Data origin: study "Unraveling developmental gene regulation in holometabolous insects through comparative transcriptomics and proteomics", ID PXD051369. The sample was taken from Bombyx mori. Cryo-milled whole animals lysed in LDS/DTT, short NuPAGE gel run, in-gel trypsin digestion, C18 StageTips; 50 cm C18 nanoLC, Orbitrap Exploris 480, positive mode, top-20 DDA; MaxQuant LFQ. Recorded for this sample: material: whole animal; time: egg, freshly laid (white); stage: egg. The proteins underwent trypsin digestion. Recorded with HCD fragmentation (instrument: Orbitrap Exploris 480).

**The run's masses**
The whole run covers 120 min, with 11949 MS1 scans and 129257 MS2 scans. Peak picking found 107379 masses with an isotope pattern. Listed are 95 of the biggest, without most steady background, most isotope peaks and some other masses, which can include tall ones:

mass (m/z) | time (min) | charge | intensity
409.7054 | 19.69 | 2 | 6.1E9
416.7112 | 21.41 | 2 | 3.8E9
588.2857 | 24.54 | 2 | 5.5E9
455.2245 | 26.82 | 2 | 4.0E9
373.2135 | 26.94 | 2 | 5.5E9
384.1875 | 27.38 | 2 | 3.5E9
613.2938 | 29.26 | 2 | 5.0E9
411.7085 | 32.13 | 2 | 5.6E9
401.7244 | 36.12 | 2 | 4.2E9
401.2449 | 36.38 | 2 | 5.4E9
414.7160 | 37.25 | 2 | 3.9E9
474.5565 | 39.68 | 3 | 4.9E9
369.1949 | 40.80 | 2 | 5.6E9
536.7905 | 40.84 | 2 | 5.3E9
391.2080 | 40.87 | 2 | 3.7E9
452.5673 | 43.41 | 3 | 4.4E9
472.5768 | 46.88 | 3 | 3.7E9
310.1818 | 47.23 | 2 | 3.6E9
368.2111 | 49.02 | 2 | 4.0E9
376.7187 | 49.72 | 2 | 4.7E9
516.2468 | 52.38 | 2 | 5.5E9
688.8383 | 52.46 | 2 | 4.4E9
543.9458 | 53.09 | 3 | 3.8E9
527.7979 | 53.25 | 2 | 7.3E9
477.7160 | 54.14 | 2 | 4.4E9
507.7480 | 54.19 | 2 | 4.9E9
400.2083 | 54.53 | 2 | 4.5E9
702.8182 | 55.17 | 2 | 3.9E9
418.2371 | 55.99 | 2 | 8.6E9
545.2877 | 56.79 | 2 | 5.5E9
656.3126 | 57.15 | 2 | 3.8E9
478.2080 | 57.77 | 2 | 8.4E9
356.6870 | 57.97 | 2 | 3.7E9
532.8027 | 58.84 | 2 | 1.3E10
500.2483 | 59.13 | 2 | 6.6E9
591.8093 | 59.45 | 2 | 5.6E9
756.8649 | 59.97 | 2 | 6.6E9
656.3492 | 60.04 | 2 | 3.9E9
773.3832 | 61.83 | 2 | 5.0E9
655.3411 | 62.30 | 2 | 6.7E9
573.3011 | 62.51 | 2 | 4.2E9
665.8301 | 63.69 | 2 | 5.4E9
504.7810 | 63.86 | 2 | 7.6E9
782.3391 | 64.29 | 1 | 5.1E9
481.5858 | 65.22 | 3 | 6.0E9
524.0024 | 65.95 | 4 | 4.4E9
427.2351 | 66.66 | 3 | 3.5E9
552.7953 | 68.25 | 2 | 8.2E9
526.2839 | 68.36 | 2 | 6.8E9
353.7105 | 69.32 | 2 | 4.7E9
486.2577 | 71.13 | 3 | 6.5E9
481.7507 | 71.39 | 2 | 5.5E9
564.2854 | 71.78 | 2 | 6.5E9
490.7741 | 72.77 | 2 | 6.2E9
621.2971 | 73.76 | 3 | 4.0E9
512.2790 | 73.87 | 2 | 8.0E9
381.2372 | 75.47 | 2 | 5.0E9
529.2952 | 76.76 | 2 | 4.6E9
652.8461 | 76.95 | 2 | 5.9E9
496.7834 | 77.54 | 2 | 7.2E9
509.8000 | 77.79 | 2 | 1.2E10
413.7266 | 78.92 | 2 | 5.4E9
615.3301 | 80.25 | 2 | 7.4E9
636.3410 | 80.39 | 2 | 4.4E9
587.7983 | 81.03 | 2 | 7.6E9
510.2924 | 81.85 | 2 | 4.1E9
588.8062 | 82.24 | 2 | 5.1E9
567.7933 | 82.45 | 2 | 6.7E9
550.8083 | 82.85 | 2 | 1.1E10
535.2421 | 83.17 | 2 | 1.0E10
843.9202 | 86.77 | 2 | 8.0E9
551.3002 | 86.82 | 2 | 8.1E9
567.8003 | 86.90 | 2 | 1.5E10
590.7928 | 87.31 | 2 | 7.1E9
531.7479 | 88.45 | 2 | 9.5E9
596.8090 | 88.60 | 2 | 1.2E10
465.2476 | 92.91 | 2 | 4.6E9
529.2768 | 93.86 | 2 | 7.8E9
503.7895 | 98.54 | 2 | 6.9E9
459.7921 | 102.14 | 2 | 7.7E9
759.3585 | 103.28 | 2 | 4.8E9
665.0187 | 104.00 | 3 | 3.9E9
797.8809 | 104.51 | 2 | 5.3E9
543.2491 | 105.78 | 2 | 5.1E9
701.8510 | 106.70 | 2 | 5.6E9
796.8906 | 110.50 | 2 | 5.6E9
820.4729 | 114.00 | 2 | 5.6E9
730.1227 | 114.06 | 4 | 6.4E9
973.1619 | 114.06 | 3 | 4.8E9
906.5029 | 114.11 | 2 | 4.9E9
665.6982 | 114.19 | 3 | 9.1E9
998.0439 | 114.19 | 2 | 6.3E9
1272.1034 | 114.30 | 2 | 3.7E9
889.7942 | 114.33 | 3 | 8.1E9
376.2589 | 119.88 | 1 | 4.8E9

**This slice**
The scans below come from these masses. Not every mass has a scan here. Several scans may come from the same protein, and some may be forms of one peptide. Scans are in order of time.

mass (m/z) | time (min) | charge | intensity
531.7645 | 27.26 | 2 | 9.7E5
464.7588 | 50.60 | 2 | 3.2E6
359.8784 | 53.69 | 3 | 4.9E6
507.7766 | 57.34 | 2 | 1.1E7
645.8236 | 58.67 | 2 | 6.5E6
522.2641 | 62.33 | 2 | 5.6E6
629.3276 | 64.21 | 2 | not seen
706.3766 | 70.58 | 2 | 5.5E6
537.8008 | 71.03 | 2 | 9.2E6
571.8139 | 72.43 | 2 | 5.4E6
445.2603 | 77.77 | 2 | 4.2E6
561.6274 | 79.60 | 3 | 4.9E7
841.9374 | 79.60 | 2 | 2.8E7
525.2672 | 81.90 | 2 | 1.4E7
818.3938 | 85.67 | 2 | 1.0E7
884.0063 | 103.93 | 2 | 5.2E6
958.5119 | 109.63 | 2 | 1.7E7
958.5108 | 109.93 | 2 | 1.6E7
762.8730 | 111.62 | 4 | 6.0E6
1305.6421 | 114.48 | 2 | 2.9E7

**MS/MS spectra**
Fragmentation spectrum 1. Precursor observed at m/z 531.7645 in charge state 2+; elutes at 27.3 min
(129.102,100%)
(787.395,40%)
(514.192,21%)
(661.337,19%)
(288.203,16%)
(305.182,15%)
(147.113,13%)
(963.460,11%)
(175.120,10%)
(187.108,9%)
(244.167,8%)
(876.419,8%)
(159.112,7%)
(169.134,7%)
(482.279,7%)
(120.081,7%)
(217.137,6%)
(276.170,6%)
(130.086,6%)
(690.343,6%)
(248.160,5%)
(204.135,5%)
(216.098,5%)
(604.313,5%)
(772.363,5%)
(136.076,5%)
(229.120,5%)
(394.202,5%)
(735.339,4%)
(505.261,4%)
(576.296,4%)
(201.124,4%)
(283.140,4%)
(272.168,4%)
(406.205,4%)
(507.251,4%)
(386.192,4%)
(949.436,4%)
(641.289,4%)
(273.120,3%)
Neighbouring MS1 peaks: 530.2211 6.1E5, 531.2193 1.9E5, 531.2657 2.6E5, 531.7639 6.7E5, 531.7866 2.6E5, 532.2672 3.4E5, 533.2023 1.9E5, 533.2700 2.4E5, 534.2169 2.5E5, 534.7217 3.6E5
Peak identities: 147.113 is y_1 +K | 248.160 is y_2 +T | 507.251 is y_4 +C(+57.02)V | 604.313 is y_5 +P | 661.337 is y_6 +G | 876.419 is y_8 +SQ | 963.460 is y_9 +S | 187.108 is b_2 +VS | 129.102 is y_1-H2O | 130.086 is y_1-NH3 | 772.363 is y_7-NH3 | 386.192 is y_7-H2O^2+ | 159.112 is a_2 | 273.120 is internal SQG | 283.140 is internal QGP
Suggested sequence: VSSQGPC(+57.02)VTK
Estimated probability: 0.98
From: EGF-like domain-containing protein (A0A8R2LZJ4)

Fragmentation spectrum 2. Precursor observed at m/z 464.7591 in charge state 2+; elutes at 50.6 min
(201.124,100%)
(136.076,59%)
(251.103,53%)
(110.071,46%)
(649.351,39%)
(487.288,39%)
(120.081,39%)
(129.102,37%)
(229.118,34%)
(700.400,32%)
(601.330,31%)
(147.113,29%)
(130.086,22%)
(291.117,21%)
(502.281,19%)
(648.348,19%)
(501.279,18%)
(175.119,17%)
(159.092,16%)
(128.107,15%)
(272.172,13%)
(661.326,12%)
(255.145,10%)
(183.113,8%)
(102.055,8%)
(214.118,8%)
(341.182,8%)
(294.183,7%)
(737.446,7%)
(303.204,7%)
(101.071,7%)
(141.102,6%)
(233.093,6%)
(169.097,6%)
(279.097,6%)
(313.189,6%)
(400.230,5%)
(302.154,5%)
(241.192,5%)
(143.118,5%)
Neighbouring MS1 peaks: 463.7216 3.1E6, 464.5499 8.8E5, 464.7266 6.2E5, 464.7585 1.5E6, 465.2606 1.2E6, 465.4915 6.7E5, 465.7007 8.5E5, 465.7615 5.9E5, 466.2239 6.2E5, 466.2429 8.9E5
Peak identities: 147.113 is y_1 +K | 303.204 is y_3 +GV | 487.288 is y_5 +PS | 601.330 is y_6 +N | 700.400 is y_7 +V | 229.118 is b_2 +DL | 129.102 is y_1-H2O | 130.086 is y_1-NH3 | 201.124 is a_2 | 341.182 is internal PSGV
Suggested sequence: DLVNPSGVK
Estimated probability: 0.99
From: EGF-like domain-containing protein (A0A8R2LZJ4)

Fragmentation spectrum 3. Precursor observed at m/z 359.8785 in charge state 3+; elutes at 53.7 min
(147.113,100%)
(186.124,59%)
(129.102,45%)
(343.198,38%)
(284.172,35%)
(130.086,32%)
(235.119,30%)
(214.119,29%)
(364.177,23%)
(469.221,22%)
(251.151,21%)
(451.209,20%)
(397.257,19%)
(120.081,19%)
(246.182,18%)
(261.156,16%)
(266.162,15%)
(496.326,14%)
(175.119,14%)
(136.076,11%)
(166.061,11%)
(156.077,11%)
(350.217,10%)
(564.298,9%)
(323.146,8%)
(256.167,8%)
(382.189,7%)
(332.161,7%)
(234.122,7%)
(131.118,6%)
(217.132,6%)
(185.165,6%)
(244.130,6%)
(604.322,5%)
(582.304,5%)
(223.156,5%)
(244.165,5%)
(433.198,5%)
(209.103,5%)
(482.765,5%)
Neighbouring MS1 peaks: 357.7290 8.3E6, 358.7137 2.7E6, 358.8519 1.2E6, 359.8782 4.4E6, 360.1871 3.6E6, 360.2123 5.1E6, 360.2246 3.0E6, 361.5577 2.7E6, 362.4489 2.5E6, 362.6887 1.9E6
Peak identities: 147.113 is y_1 +K | 284.172 is y_2 +H | 397.257 is y_3 +I | 496.326 is y_4 +V | 235.119 is b_2 +HP | 382.189 is b_3 +F | 469.221 is b_4 +S | 582.304 is b_5 +I | 129.102 is y_1-H2O | 130.086 is y_1-NH3 | 266.162 is y_2-H2O | 364.177 is b_3-H2O | 451.209 is b_4-H2O | 564.298 is b_5-H2O | 223.156 is internal IH-CO | 251.151 is internal IH | 332.161 is internal PFS | 350.217 is internal VIH | 120.081 is imm F
Suggested sequence: HPFSIVIHK
Estimated probability: 0.99
From: EGF-like domain-containing protein (A0A8R2LZJ4)

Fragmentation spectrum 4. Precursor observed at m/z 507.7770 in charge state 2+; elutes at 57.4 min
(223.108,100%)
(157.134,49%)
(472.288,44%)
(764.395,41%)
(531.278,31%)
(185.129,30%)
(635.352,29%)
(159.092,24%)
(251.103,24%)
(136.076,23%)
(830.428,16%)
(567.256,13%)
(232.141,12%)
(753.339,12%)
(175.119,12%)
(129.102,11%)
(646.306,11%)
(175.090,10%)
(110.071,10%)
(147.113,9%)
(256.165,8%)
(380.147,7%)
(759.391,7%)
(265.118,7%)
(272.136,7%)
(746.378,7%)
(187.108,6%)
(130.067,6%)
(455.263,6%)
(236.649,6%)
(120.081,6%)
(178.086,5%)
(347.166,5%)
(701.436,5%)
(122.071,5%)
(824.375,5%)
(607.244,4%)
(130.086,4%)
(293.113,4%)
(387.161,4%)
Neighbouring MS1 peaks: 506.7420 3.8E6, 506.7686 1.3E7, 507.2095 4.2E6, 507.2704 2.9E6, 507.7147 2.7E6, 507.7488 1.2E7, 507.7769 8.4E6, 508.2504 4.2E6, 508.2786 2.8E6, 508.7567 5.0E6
Peak identities: 147.113 is y_1 +K | 531.278 is y_5 | 646.306 is y_6 +D | 759.391 is y_7 +L | 830.428 is y_8 +A | 185.129 is b_2 +AL | 256.165 is b_3 +A | 129.102 is y_1-H2O | 130.086 is y_1-NH3 | 187.108 is y_2-NH3 | 157.134 is a_2
Suggested sequence: ALALDPTEGK
Estimated probability: 0.99
From: EGF-like domain-containing protein (A0A8R2LZJ4)
Likely interfering peptide: SYEYPLSR, charge 2, m/z 507.75; its peaks: 175.119 is y_1 | 251.103 is b_2 | 380.147 is b_3 | 472.288 is y_4 | 635.352 is y_5 | 764.395 is y_6

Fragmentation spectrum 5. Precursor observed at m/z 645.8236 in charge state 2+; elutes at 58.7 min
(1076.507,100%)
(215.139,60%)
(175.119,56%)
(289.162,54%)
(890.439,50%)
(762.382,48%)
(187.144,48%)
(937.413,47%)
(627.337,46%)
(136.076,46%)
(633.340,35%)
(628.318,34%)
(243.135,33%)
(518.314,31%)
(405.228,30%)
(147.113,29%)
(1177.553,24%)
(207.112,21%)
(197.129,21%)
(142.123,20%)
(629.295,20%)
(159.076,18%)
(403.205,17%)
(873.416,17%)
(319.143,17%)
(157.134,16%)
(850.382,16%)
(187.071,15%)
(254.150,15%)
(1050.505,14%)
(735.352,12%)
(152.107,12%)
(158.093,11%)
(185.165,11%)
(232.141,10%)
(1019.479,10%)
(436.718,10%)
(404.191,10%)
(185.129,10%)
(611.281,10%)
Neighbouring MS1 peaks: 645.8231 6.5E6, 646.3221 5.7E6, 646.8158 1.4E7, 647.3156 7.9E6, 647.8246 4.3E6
Peak identities: 175.119 is y_1 +R | 405.228 is y_3 +MV | 518.314 is y_4 +I | 633.340 is y_5 +D | 762.382 is y_6 +E | 890.439 is y_7 +Q | 1019.479 is y_8 +E | 1076.507 is y_9 +G | 1177.553 is y_10 +T | 215.139 is b_2 +LT | 158.093 is y_1-NH3 | 873.416 is y_7-NH3 | 436.718 is y_7-H2O^2+ | 197.129 is b_2-H2O | 254.150 is b_3-H2O | 187.144 is a_2 | 159.076 is internal TG | 187.071 is internal GE
Suggested sequence: LTGEQEDIMVR
Estimated probability: 0.99
From: EGF-like domain-containing protein (A0A8R2LZJ4)

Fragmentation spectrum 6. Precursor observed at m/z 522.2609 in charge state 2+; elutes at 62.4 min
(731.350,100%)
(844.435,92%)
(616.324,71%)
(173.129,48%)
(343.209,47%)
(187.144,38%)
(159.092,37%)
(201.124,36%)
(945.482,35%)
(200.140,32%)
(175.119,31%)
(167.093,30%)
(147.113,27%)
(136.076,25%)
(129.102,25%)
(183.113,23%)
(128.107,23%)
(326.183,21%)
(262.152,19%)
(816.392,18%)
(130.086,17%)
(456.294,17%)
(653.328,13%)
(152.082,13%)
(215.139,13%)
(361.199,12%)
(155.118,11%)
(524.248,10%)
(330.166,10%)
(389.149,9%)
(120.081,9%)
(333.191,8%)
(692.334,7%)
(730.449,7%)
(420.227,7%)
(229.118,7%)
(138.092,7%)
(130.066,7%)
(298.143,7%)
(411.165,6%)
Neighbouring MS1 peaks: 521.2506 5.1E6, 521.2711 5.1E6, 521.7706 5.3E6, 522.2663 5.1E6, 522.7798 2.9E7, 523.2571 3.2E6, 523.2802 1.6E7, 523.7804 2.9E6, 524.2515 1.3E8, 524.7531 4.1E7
Peak identities: 175.119 is y_1 +R | 262.152 is y_2 +S | 653.328 is y_5 +YID | 816.392 is y_6 +Y | 200.140 is a_2 | 136.076 is imm Y
Suggested sequence: NLYYIDSR
Estimated probability: 0.90
From: EGF-like domain-containing protein (A0A8R2LZJ4)

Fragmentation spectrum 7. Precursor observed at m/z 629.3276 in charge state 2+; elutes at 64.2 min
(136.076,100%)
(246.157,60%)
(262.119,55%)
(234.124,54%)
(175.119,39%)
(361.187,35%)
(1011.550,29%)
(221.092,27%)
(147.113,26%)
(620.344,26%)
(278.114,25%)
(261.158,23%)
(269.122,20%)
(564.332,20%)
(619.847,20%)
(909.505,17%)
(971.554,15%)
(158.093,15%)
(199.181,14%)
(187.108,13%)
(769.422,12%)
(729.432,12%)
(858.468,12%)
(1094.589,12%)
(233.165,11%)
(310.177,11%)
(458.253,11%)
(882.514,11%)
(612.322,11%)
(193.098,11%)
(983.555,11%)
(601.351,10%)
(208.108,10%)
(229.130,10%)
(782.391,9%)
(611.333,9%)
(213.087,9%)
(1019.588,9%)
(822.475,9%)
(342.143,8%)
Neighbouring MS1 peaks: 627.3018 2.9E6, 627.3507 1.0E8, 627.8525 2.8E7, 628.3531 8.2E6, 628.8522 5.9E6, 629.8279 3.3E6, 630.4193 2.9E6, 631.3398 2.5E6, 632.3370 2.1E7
Peak identities: 147.113 is y_1 +K | 310.177 is y_2 +Y | 822.475 is y_7 | 909.505 is y_8 +S | 1094.589 is y_11 +GGA | 221.092 is b_2 +YG | 278.114 is b_3 +G | 193.098 is a_2 | 136.076 is imm Y
Suggested sequence: YGGASSIQAIYK
Estimated probability: 0.99
From: EGF-like domain-containing protein (A0A8R2LZJ4)

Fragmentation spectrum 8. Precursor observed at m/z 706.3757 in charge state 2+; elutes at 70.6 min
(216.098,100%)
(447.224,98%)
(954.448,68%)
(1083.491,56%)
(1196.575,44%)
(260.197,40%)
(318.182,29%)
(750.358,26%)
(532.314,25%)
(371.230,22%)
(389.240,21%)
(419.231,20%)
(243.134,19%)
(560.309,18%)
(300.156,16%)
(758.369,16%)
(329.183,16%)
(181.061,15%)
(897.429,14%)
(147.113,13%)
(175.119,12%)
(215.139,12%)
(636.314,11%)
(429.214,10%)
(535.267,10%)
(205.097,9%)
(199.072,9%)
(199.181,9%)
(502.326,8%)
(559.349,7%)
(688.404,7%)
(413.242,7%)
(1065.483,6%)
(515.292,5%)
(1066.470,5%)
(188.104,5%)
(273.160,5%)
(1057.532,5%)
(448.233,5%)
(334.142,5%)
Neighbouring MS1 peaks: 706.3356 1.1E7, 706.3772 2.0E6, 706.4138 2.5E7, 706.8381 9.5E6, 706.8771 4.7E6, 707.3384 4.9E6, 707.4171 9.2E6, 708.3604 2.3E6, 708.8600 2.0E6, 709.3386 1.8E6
Peak identities: 147.113 is y_1 +K | 260.197 is y_2 +I | 758.369 is y_7 | 1057.532 is y_10 +ADL | 199.181 is a_2
Suggested sequence: IIQADLPNGDN(+0.98)IK
Estimated probability: 0.25
Alternative assignments: IIQADLPN(+0.98)GDNIK - 0.15
From: EGF-like domain-containing protein (A0A8R2LZJ4), if the peptide is right

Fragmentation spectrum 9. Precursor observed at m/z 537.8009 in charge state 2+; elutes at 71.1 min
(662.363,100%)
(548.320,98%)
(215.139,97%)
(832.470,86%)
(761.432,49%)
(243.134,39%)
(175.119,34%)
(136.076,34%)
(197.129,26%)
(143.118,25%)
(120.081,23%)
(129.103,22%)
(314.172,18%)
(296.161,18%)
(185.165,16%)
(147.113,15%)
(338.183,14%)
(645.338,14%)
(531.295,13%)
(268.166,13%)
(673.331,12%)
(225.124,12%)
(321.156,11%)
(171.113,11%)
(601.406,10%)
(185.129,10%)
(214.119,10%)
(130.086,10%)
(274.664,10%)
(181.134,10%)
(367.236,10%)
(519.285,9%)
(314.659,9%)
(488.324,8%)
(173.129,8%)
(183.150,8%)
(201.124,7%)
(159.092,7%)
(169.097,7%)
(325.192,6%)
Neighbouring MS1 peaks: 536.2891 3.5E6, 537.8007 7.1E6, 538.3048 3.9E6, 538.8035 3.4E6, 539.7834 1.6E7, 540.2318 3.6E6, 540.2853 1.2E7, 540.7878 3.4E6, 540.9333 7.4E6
Peak identities: 175.119 is y_1 +R | 338.183 is y_2 +Y | 548.320 is y_4 +PI | 274.664 is y_4^2+ | 662.363 is y_5 +N | 761.432 is y_6 +V | 832.470 is y_7 +A | 243.134 is b_2 +EL | 314.172 is b_3 +A | 321.156 is y_2-NH3 | 531.295 is y_4-NH3 | 645.338 is y_5-NH3 | 225.124 is b_2-H2O | 296.161 is b_3-H2O | 215.139 is a_2 | 143.118 is internal AV-CO | 171.113 is internal AV | 185.129 is internal LA | 214.119 is internal VN | 136.076 is imm Y
Suggested sequence: ELAVNPIYR
Estimated probability: 0.99
From: EGF-like domain-containing protein (A0A8R2LZJ4)

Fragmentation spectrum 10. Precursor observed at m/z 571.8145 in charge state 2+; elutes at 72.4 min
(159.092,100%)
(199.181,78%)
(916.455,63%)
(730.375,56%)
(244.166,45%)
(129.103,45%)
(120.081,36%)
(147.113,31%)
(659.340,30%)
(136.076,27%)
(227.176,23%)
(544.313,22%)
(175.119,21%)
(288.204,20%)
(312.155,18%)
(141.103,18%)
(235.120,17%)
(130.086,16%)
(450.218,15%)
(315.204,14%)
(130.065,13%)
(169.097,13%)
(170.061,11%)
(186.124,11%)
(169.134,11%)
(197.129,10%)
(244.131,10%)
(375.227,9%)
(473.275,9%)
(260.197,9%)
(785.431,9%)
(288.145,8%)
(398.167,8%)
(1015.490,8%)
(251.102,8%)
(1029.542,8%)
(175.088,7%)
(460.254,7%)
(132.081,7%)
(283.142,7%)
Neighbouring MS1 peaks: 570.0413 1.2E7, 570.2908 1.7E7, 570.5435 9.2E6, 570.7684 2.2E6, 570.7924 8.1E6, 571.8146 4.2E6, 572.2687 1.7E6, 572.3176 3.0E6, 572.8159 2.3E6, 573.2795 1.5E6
Peak identities: 147.113 is y_1 +K | 244.166 is y_2 +P | 315.204 is y_3 +A | 473.275 is y_5 +GT | 544.313 is y_6 +A | 659.340 is y_7 +D | 730.375 is y_8 +A | 916.455 is y_9 +W | 1029.542 is y_10 +L | 227.176 is b_2 +IL | 129.103 is y_1-H2O | 130.086 is y_1-NH3 | 450.218 is y_9-NH3^2+ | 199.181 is a_2 | 141.103 is internal AP-CO | 169.097 is internal AP | 159.092 is imm W
Suggested sequence: ILWADAGTAPK
Estimated probability: 0.99
From: EGF-like domain-containing protein (A0A8R2LZJ4)

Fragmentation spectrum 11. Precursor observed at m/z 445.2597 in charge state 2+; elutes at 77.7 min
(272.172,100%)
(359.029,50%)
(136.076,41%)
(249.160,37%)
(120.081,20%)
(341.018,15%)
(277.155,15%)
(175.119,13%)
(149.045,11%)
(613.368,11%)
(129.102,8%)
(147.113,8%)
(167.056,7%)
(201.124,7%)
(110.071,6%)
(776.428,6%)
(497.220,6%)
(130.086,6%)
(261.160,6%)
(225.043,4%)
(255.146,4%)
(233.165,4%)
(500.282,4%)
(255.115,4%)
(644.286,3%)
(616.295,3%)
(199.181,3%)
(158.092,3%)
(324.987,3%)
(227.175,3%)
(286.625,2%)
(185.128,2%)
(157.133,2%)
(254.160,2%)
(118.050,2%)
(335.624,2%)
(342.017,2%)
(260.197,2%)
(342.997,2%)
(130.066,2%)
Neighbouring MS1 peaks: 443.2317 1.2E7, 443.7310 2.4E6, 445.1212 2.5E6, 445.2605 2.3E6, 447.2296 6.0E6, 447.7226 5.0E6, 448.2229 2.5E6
Peak identities: 175.119 is y_1 +R | 272.172 is y_2 +P | 500.282 is y_4 +LD | 613.368 is y_5 +I | 776.428 is y_6 +Y | 277.155 is b_2 +LY | 158.092 is y_1-NH3 | 254.160 is y_2-H2O | 255.146 is y_2-NH3 | 249.160 is a_2 | 199.181 is internal IL-CO | 227.175 is internal IL | 136.076 is imm Y
Suggested sequence: LYILDPR
Estimated probability: 0.99
From: EGF-like domain-containing protein (A0A8R2LZJ4)

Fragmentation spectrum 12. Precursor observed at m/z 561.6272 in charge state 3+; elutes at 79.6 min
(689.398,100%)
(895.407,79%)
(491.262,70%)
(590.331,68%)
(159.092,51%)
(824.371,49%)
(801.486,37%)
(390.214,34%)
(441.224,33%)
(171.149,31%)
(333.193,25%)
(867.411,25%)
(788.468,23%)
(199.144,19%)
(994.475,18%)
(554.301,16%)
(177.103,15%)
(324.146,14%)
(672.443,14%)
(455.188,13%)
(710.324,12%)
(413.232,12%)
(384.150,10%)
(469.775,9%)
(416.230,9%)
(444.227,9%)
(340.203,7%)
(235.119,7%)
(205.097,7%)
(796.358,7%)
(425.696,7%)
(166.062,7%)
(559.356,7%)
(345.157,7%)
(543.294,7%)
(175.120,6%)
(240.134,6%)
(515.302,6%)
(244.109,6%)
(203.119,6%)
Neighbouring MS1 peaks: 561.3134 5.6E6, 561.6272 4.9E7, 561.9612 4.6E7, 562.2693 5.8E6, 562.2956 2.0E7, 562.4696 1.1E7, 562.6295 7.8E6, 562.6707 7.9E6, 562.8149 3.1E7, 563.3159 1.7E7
Peak identities: 333.193 is y_2 +WK | 390.214 is y_3 +G | 491.262 is y_4 +T | 590.331 is y_5 +V | 689.398 is y_6 +V | 788.468 is y_7 +V | 205.097 is b_2 +GF | 441.224 is b_4 +VH | 710.324 is b_7 +PGD | 824.371 is b_8 +N | 895.407 is b_9 +A | 994.475 is b_10 +V | 177.103 is a_2 | 413.232 is a_4 | 867.411 is a_9 | 171.149 is internal VV-CO | 199.144 is internal VV | 235.119 is internal HP | 244.109 is internal GW | 345.157 is internal TGW | 384.150 is internal PGDN | 444.227 is internal VTGW | 455.188 is internal PGDNA | 159.092 is imm W
Suggested sequence: GFVHPGDNAVVVTGWK
Estimated probability: 0.99
From: Pyruvate kinase (A0A8R1WK63)

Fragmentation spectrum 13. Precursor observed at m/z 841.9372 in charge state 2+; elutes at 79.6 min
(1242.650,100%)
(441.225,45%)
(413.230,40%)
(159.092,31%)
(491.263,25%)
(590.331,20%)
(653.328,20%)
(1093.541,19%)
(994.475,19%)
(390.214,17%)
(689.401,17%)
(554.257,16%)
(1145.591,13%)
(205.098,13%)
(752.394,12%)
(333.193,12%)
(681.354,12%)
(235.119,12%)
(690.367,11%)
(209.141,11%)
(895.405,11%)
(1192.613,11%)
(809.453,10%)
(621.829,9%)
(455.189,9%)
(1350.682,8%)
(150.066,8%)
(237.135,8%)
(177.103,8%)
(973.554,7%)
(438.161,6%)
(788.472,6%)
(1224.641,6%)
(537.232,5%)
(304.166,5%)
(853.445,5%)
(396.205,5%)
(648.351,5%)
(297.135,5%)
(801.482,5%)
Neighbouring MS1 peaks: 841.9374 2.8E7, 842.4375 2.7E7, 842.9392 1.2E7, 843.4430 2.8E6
The same neutral mass as scan 12, at another charge and at about the same time. The peaks in common include that scan's b_9, b_10, y_2, y_3, y_4, y_5, y_6 and y_7.
Peak identities: 333.193 is y_2 +WK | 390.214 is y_3 +G | 491.263 is y_4 +T | 590.331 is y_5 +V | 689.401 is y_6 +V | 788.472 is y_7 +V | 973.554 is y_9 +NA | 1145.591 is y_11 +GD | 1242.650 is y_12 +P | 621.829 is y_12^2+ | 205.098 is b_2 +GF | 304.166 is b_3 +V | 441.225 is b_4 +H | 895.405 is b_9 | 994.475 is b_10 +V | 1093.541 is b_11 +V | 1192.613 is b_12 +V | 1350.682 is b_14 +TG | 1224.641 is y_12-H2O | 681.354 is y_13-H2O^2+ | 177.103 is a_2 | 413.230 is a_4 | 209.141 is internal VH-CO | 235.119 is internal HP | 237.135 is internal VH | 455.189 is internal PGDNA | 554.257 is internal PGDNAV | 159.092 is imm W
Suggested sequence: GFVHPGDNAVVVTGWK
Estimated probability: 0.99
From: Pyruvate kinase (A0A8R1WK63)

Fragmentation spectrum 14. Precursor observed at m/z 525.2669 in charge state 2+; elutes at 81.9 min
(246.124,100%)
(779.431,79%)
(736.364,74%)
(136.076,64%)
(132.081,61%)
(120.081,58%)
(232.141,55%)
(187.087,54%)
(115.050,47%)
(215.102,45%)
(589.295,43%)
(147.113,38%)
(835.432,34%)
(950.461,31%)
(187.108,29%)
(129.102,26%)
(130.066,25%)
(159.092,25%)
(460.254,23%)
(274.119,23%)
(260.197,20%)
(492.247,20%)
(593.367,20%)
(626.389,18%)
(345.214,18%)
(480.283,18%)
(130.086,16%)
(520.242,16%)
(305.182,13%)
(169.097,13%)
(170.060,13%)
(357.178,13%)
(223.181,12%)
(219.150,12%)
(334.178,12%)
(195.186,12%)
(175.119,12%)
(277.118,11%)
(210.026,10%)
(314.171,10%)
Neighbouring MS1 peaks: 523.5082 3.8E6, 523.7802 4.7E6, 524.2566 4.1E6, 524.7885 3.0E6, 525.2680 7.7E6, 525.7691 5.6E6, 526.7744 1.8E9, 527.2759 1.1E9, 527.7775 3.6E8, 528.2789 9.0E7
Peak identities: 175.119 is y_1 +R | 232.141 is y_2 +G | 460.254 is y_4 +LD | 589.295 is y_5 +E | 736.364 is y_6 +F | 835.432 is y_7 +V | 950.461 is y_8 +D | 215.102 is b_2 +VD | 314.171 is b_3 +V | 187.108 is a_2 | 120.081 is imm F
Suggested sequence: VDVFELDGR
Estimated probability: 0.99
From: EGF-like domain-containing protein (A0A8R2LZJ4)

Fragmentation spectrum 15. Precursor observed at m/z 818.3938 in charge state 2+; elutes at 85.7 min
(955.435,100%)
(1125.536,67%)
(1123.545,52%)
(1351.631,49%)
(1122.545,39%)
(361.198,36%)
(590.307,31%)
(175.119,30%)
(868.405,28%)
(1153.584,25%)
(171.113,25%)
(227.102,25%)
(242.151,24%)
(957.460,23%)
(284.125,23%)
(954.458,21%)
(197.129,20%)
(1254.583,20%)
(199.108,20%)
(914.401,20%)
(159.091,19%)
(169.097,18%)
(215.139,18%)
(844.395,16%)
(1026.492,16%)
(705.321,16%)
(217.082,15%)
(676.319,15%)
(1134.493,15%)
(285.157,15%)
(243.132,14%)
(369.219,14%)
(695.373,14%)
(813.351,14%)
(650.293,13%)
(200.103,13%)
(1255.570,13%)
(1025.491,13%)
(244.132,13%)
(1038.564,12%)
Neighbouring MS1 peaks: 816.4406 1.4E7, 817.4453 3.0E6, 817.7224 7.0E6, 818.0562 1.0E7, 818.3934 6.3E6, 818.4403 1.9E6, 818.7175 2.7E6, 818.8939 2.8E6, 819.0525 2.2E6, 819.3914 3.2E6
Peak identities: 175.119 is y_1 +R | 590.307 is y_4 +WTQ | 868.405 is y_6 +YD | 955.435 is y_7 +S | 1125.536 is y_9 +GI | 1254.583 is y_10 +E | 1351.631 is y_11 +P | 676.319 is y_11^2+ | 171.113 is b_2 +GI | 285.157 is b_3 +N | 199.108 is internal PE-CO | 227.102 is internal PE | 284.125 is internal PEG | 159.091 is imm W
Suggested sequence: GINPEGISYDWTQR
Estimated probability: 0.99
From: EGF-like domain-containing protein (A0A8R2LZJ4)

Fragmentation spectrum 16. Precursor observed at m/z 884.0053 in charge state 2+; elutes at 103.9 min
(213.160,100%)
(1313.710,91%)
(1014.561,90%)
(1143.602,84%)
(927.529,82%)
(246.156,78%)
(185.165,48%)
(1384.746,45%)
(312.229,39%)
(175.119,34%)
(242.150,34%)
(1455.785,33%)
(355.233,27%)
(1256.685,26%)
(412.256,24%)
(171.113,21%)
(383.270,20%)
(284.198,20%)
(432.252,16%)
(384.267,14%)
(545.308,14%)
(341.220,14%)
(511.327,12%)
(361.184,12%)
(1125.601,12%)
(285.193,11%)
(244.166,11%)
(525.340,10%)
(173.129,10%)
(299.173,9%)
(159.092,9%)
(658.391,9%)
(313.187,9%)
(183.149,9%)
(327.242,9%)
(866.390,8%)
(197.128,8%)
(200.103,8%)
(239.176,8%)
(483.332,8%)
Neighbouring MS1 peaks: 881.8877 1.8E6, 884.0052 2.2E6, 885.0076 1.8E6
Peak identities: 175.119 is y_1 +R | 246.156 is y_2 +A | 361.184 is y_3 +D | 545.308 is y_5 +AL | 658.391 is y_6 +L | 927.529 is y_9 +PTA | 1014.561 is y_10 +S | 1143.602 is y_11 +E | 1256.685 is y_12 +L | 1313.710 is y_13 +G | 1384.746 is y_14 +A | 1455.785 is y_15 +A | 213.160 is b_2 +VL | 312.229 is b_3 +V | 383.270 is b_4 +A | 511.327 is b_6 +AG | 1125.601 is y_11-H2O | 185.165 is a_2 | 483.332 is a_6 | 171.113 is internal VA | 200.103 is internal AAG | 242.150 is internal VAA | 284.198 is internal LVA | 299.173 is internal VAAG | 313.187 is internal AAGL | 355.233 is internal LVAA
Suggested sequence: VLVAAGLESPTALALDAR
Estimated probability: 0.99
From: EGF-like domain-containing protein (A0A8R2LZJ4)

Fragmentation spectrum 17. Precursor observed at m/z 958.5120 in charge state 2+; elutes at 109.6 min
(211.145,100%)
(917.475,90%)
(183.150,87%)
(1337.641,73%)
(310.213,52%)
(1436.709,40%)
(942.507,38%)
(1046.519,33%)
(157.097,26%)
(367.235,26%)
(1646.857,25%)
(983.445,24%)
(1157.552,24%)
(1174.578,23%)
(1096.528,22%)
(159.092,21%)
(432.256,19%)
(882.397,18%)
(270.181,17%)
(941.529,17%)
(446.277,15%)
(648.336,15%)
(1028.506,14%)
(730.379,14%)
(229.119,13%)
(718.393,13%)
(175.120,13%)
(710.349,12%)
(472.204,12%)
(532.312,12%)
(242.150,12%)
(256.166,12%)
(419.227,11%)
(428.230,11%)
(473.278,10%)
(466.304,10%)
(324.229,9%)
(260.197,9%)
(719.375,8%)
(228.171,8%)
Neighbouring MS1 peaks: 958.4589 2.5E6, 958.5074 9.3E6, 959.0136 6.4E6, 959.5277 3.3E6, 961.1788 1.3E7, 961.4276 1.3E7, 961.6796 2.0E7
Peak identities: 260.197 is y_2 +LK | 446.277 is y_3 +W | 648.336 is y_5 +SD | 719.375 is y_6 +A | 917.475 is y_8 +PT | 1046.519 is y_9 +E | 1174.578 is y_10 +Q | 1337.641 is y_11 +Y | 1436.709 is y_12 +V | 1646.857 is y_14 +PI | 157.097 is b_2 +GV | 270.181 is b_3 +L | 367.235 is b_4 +P | 1028.506 is y_9-H2O | 1157.552 is y_10-NH3 | 710.349 is y_12-NH3^2+ | 183.150 is internal LP-CO | 211.145 is internal LP | 310.213 is internal VLP | 324.229 is internal LPI | 472.204 is internal PTASD | 473.278 is internal PIVY | 730.379 is internal PIVYQE | 159.092 is imm W
Suggested sequence: GVLPIVYQEPTASDWLK
Estimated probability: 0.99
From: Pyruvate kinase (A0A8R1WK63)

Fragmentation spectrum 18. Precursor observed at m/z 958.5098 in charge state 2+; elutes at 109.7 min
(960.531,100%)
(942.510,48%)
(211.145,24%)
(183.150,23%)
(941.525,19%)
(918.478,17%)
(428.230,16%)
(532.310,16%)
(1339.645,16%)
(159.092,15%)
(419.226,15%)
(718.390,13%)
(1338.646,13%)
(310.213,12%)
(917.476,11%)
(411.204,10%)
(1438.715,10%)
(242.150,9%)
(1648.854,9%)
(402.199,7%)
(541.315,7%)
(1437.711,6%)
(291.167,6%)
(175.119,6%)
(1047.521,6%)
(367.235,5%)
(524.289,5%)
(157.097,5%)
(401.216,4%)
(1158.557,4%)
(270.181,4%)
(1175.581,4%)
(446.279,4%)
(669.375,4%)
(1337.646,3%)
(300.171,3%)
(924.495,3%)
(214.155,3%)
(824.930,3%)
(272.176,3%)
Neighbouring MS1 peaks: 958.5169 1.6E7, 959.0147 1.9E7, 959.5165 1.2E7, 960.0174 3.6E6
Same precursor as scan 17 and at about the same time. The peaks in common include that scan's b_2, b_3, b_4, y_3, y_8 and y_11.
Peak identities: 446.279 is y_3 +WLK | 917.476 is y_8 | 1337.646 is y_11 +YQE | 157.097 is b_2 +GV | 270.181 is b_3 +L | 367.235 is b_4 +P | 159.092 is imm W
Suggested sequence: GVLPIVYQEPTASDWLK
Estimated probability: 0.90
From: Pyruvate kinase (A0A8R1WK63)

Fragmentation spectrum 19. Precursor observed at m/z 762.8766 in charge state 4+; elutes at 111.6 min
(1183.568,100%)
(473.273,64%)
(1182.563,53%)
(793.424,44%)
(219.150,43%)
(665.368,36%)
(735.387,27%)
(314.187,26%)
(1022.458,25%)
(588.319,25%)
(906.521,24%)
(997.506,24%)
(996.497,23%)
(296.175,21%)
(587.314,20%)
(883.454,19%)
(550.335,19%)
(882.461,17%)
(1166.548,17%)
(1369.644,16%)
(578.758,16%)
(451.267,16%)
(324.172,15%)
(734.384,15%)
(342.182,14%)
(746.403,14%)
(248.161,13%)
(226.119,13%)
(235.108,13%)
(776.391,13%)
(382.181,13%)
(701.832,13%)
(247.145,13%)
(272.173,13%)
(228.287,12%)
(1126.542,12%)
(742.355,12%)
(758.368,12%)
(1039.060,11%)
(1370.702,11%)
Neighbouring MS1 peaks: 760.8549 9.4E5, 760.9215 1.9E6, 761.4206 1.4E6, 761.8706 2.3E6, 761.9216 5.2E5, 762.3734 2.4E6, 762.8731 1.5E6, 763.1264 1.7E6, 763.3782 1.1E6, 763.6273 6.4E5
Peak identities: 451.267 is y_3 +IYR | 550.335 is y_4 +V | 665.368 is y_5 +D | 793.424 is y_6 +Q | 906.521 is y_7 +L | 1370.702 is y_11 | 247.145 is b_2 +FV | 701.832 is b_12^2+ | 758.368 is b_13^2+ +I | 1022.458 is b_17^2+ | 776.391 is y_6-NH3 | 883.454 is y_14-H2O^2+ | 1183.568 is b_20-H2O^2+ | 219.150 is a_2
Suggested sequence: FVGLDFDARDEHIYYSDVLQDVIYR
Estimated probability: 0.90
From: EGF-like domain-containing protein (A0A8R2LZJ4)

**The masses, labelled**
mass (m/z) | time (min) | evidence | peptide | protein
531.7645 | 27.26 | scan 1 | VSSQGPC(+57.02)VTK | EGF-like domain-containing protein (A0A8R2LZJ4)
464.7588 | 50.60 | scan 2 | DLVNPSGVK | EGF-like domain-containing protein (A0A8R2LZJ4)
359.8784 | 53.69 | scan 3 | HPFSIVIHK | EGF-like domain-containing protein (A0A8R2LZJ4)
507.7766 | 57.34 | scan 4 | ALALDPTEGK | EGF-like domain-containing protein (A0A8R2LZJ4)
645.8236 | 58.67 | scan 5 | LTGEQEDIMVR | EGF-like domain-containing protein (A0A8R2LZJ4)
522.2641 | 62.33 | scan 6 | NLYYIDSR | EGF-like domain-containing protein (A0A8R2LZJ4)
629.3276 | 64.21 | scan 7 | YGGASSIQAIYK | EGF-like domain-containing protein (A0A8R2LZJ4)
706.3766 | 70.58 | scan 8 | IIQADLPNGDN(+0.98)IK (only a guess) | EGF-like domain-containing protein (A0A8R2LZJ4), if the peptide is right
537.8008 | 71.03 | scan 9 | ELAVNPIYR | EGF-like domain-containing protein (A0A8R2LZJ4)
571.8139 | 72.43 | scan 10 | ILWADAGTAPK | EGF-like domain-containing protein (A0A8R2LZJ4)
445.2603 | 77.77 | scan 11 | LYILDPR | EGF-like domain-containing protein (A0A8R2LZJ4)
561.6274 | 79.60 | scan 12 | GFVHPGDNAVVVTGWK | Pyruvate kinase (A0A8R1WK63)
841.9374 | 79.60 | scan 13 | GFVHPGDNAVVVTGWK | Pyruvate kinase (A0A8R1WK63)
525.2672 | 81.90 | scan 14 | VDVFELDGR | EGF-like domain-containing protein (A0A8R2LZJ4)
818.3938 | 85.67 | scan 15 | GINPEGISYDWTQR | EGF-like domain-containing protein (A0A8R2LZJ4)
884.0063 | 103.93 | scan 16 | VLVAAGLESPTALALDAR | EGF-like domain-containing protein (A0A8R2LZJ4)
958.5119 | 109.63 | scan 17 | GVLPIVYQEPTASDWLK | Pyruvate kinase (A0A8R1WK63)
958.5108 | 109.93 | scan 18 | GVLPIVYQEPTASDWLK | Pyruvate kinase (A0A8R1WK63)
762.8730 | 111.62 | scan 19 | FVGLDFDARDEHIYYSDVLQDVIYR | EGF-like domain-containing protein (A0A8R2LZJ4)
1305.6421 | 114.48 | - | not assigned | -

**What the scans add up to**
- Scans 1, 2, 3, 4, 5, 6, 7, 9, 10, 11, 14, 15, 16 and 19: 14 peptides of EGF-like domain-containing protein (A0A8R2LZJ4). These scans cover residues 152-161, 492-500, 624-635, 741-765, 795-802, 913-921, 940-950, 1892-1901, 1991-1997, 2206-2214, 2473-2486, 4212-4229, 4233-4243 and 4347-4355 of its 4625 residues. Scan 8 may belong here too.
- Scans 12, 13, 17 and 18: 2 peptides of Pyruvate kinase (A0A8R1WK63). These scans cover residues 460-476 and 493-508 of its 523 residues.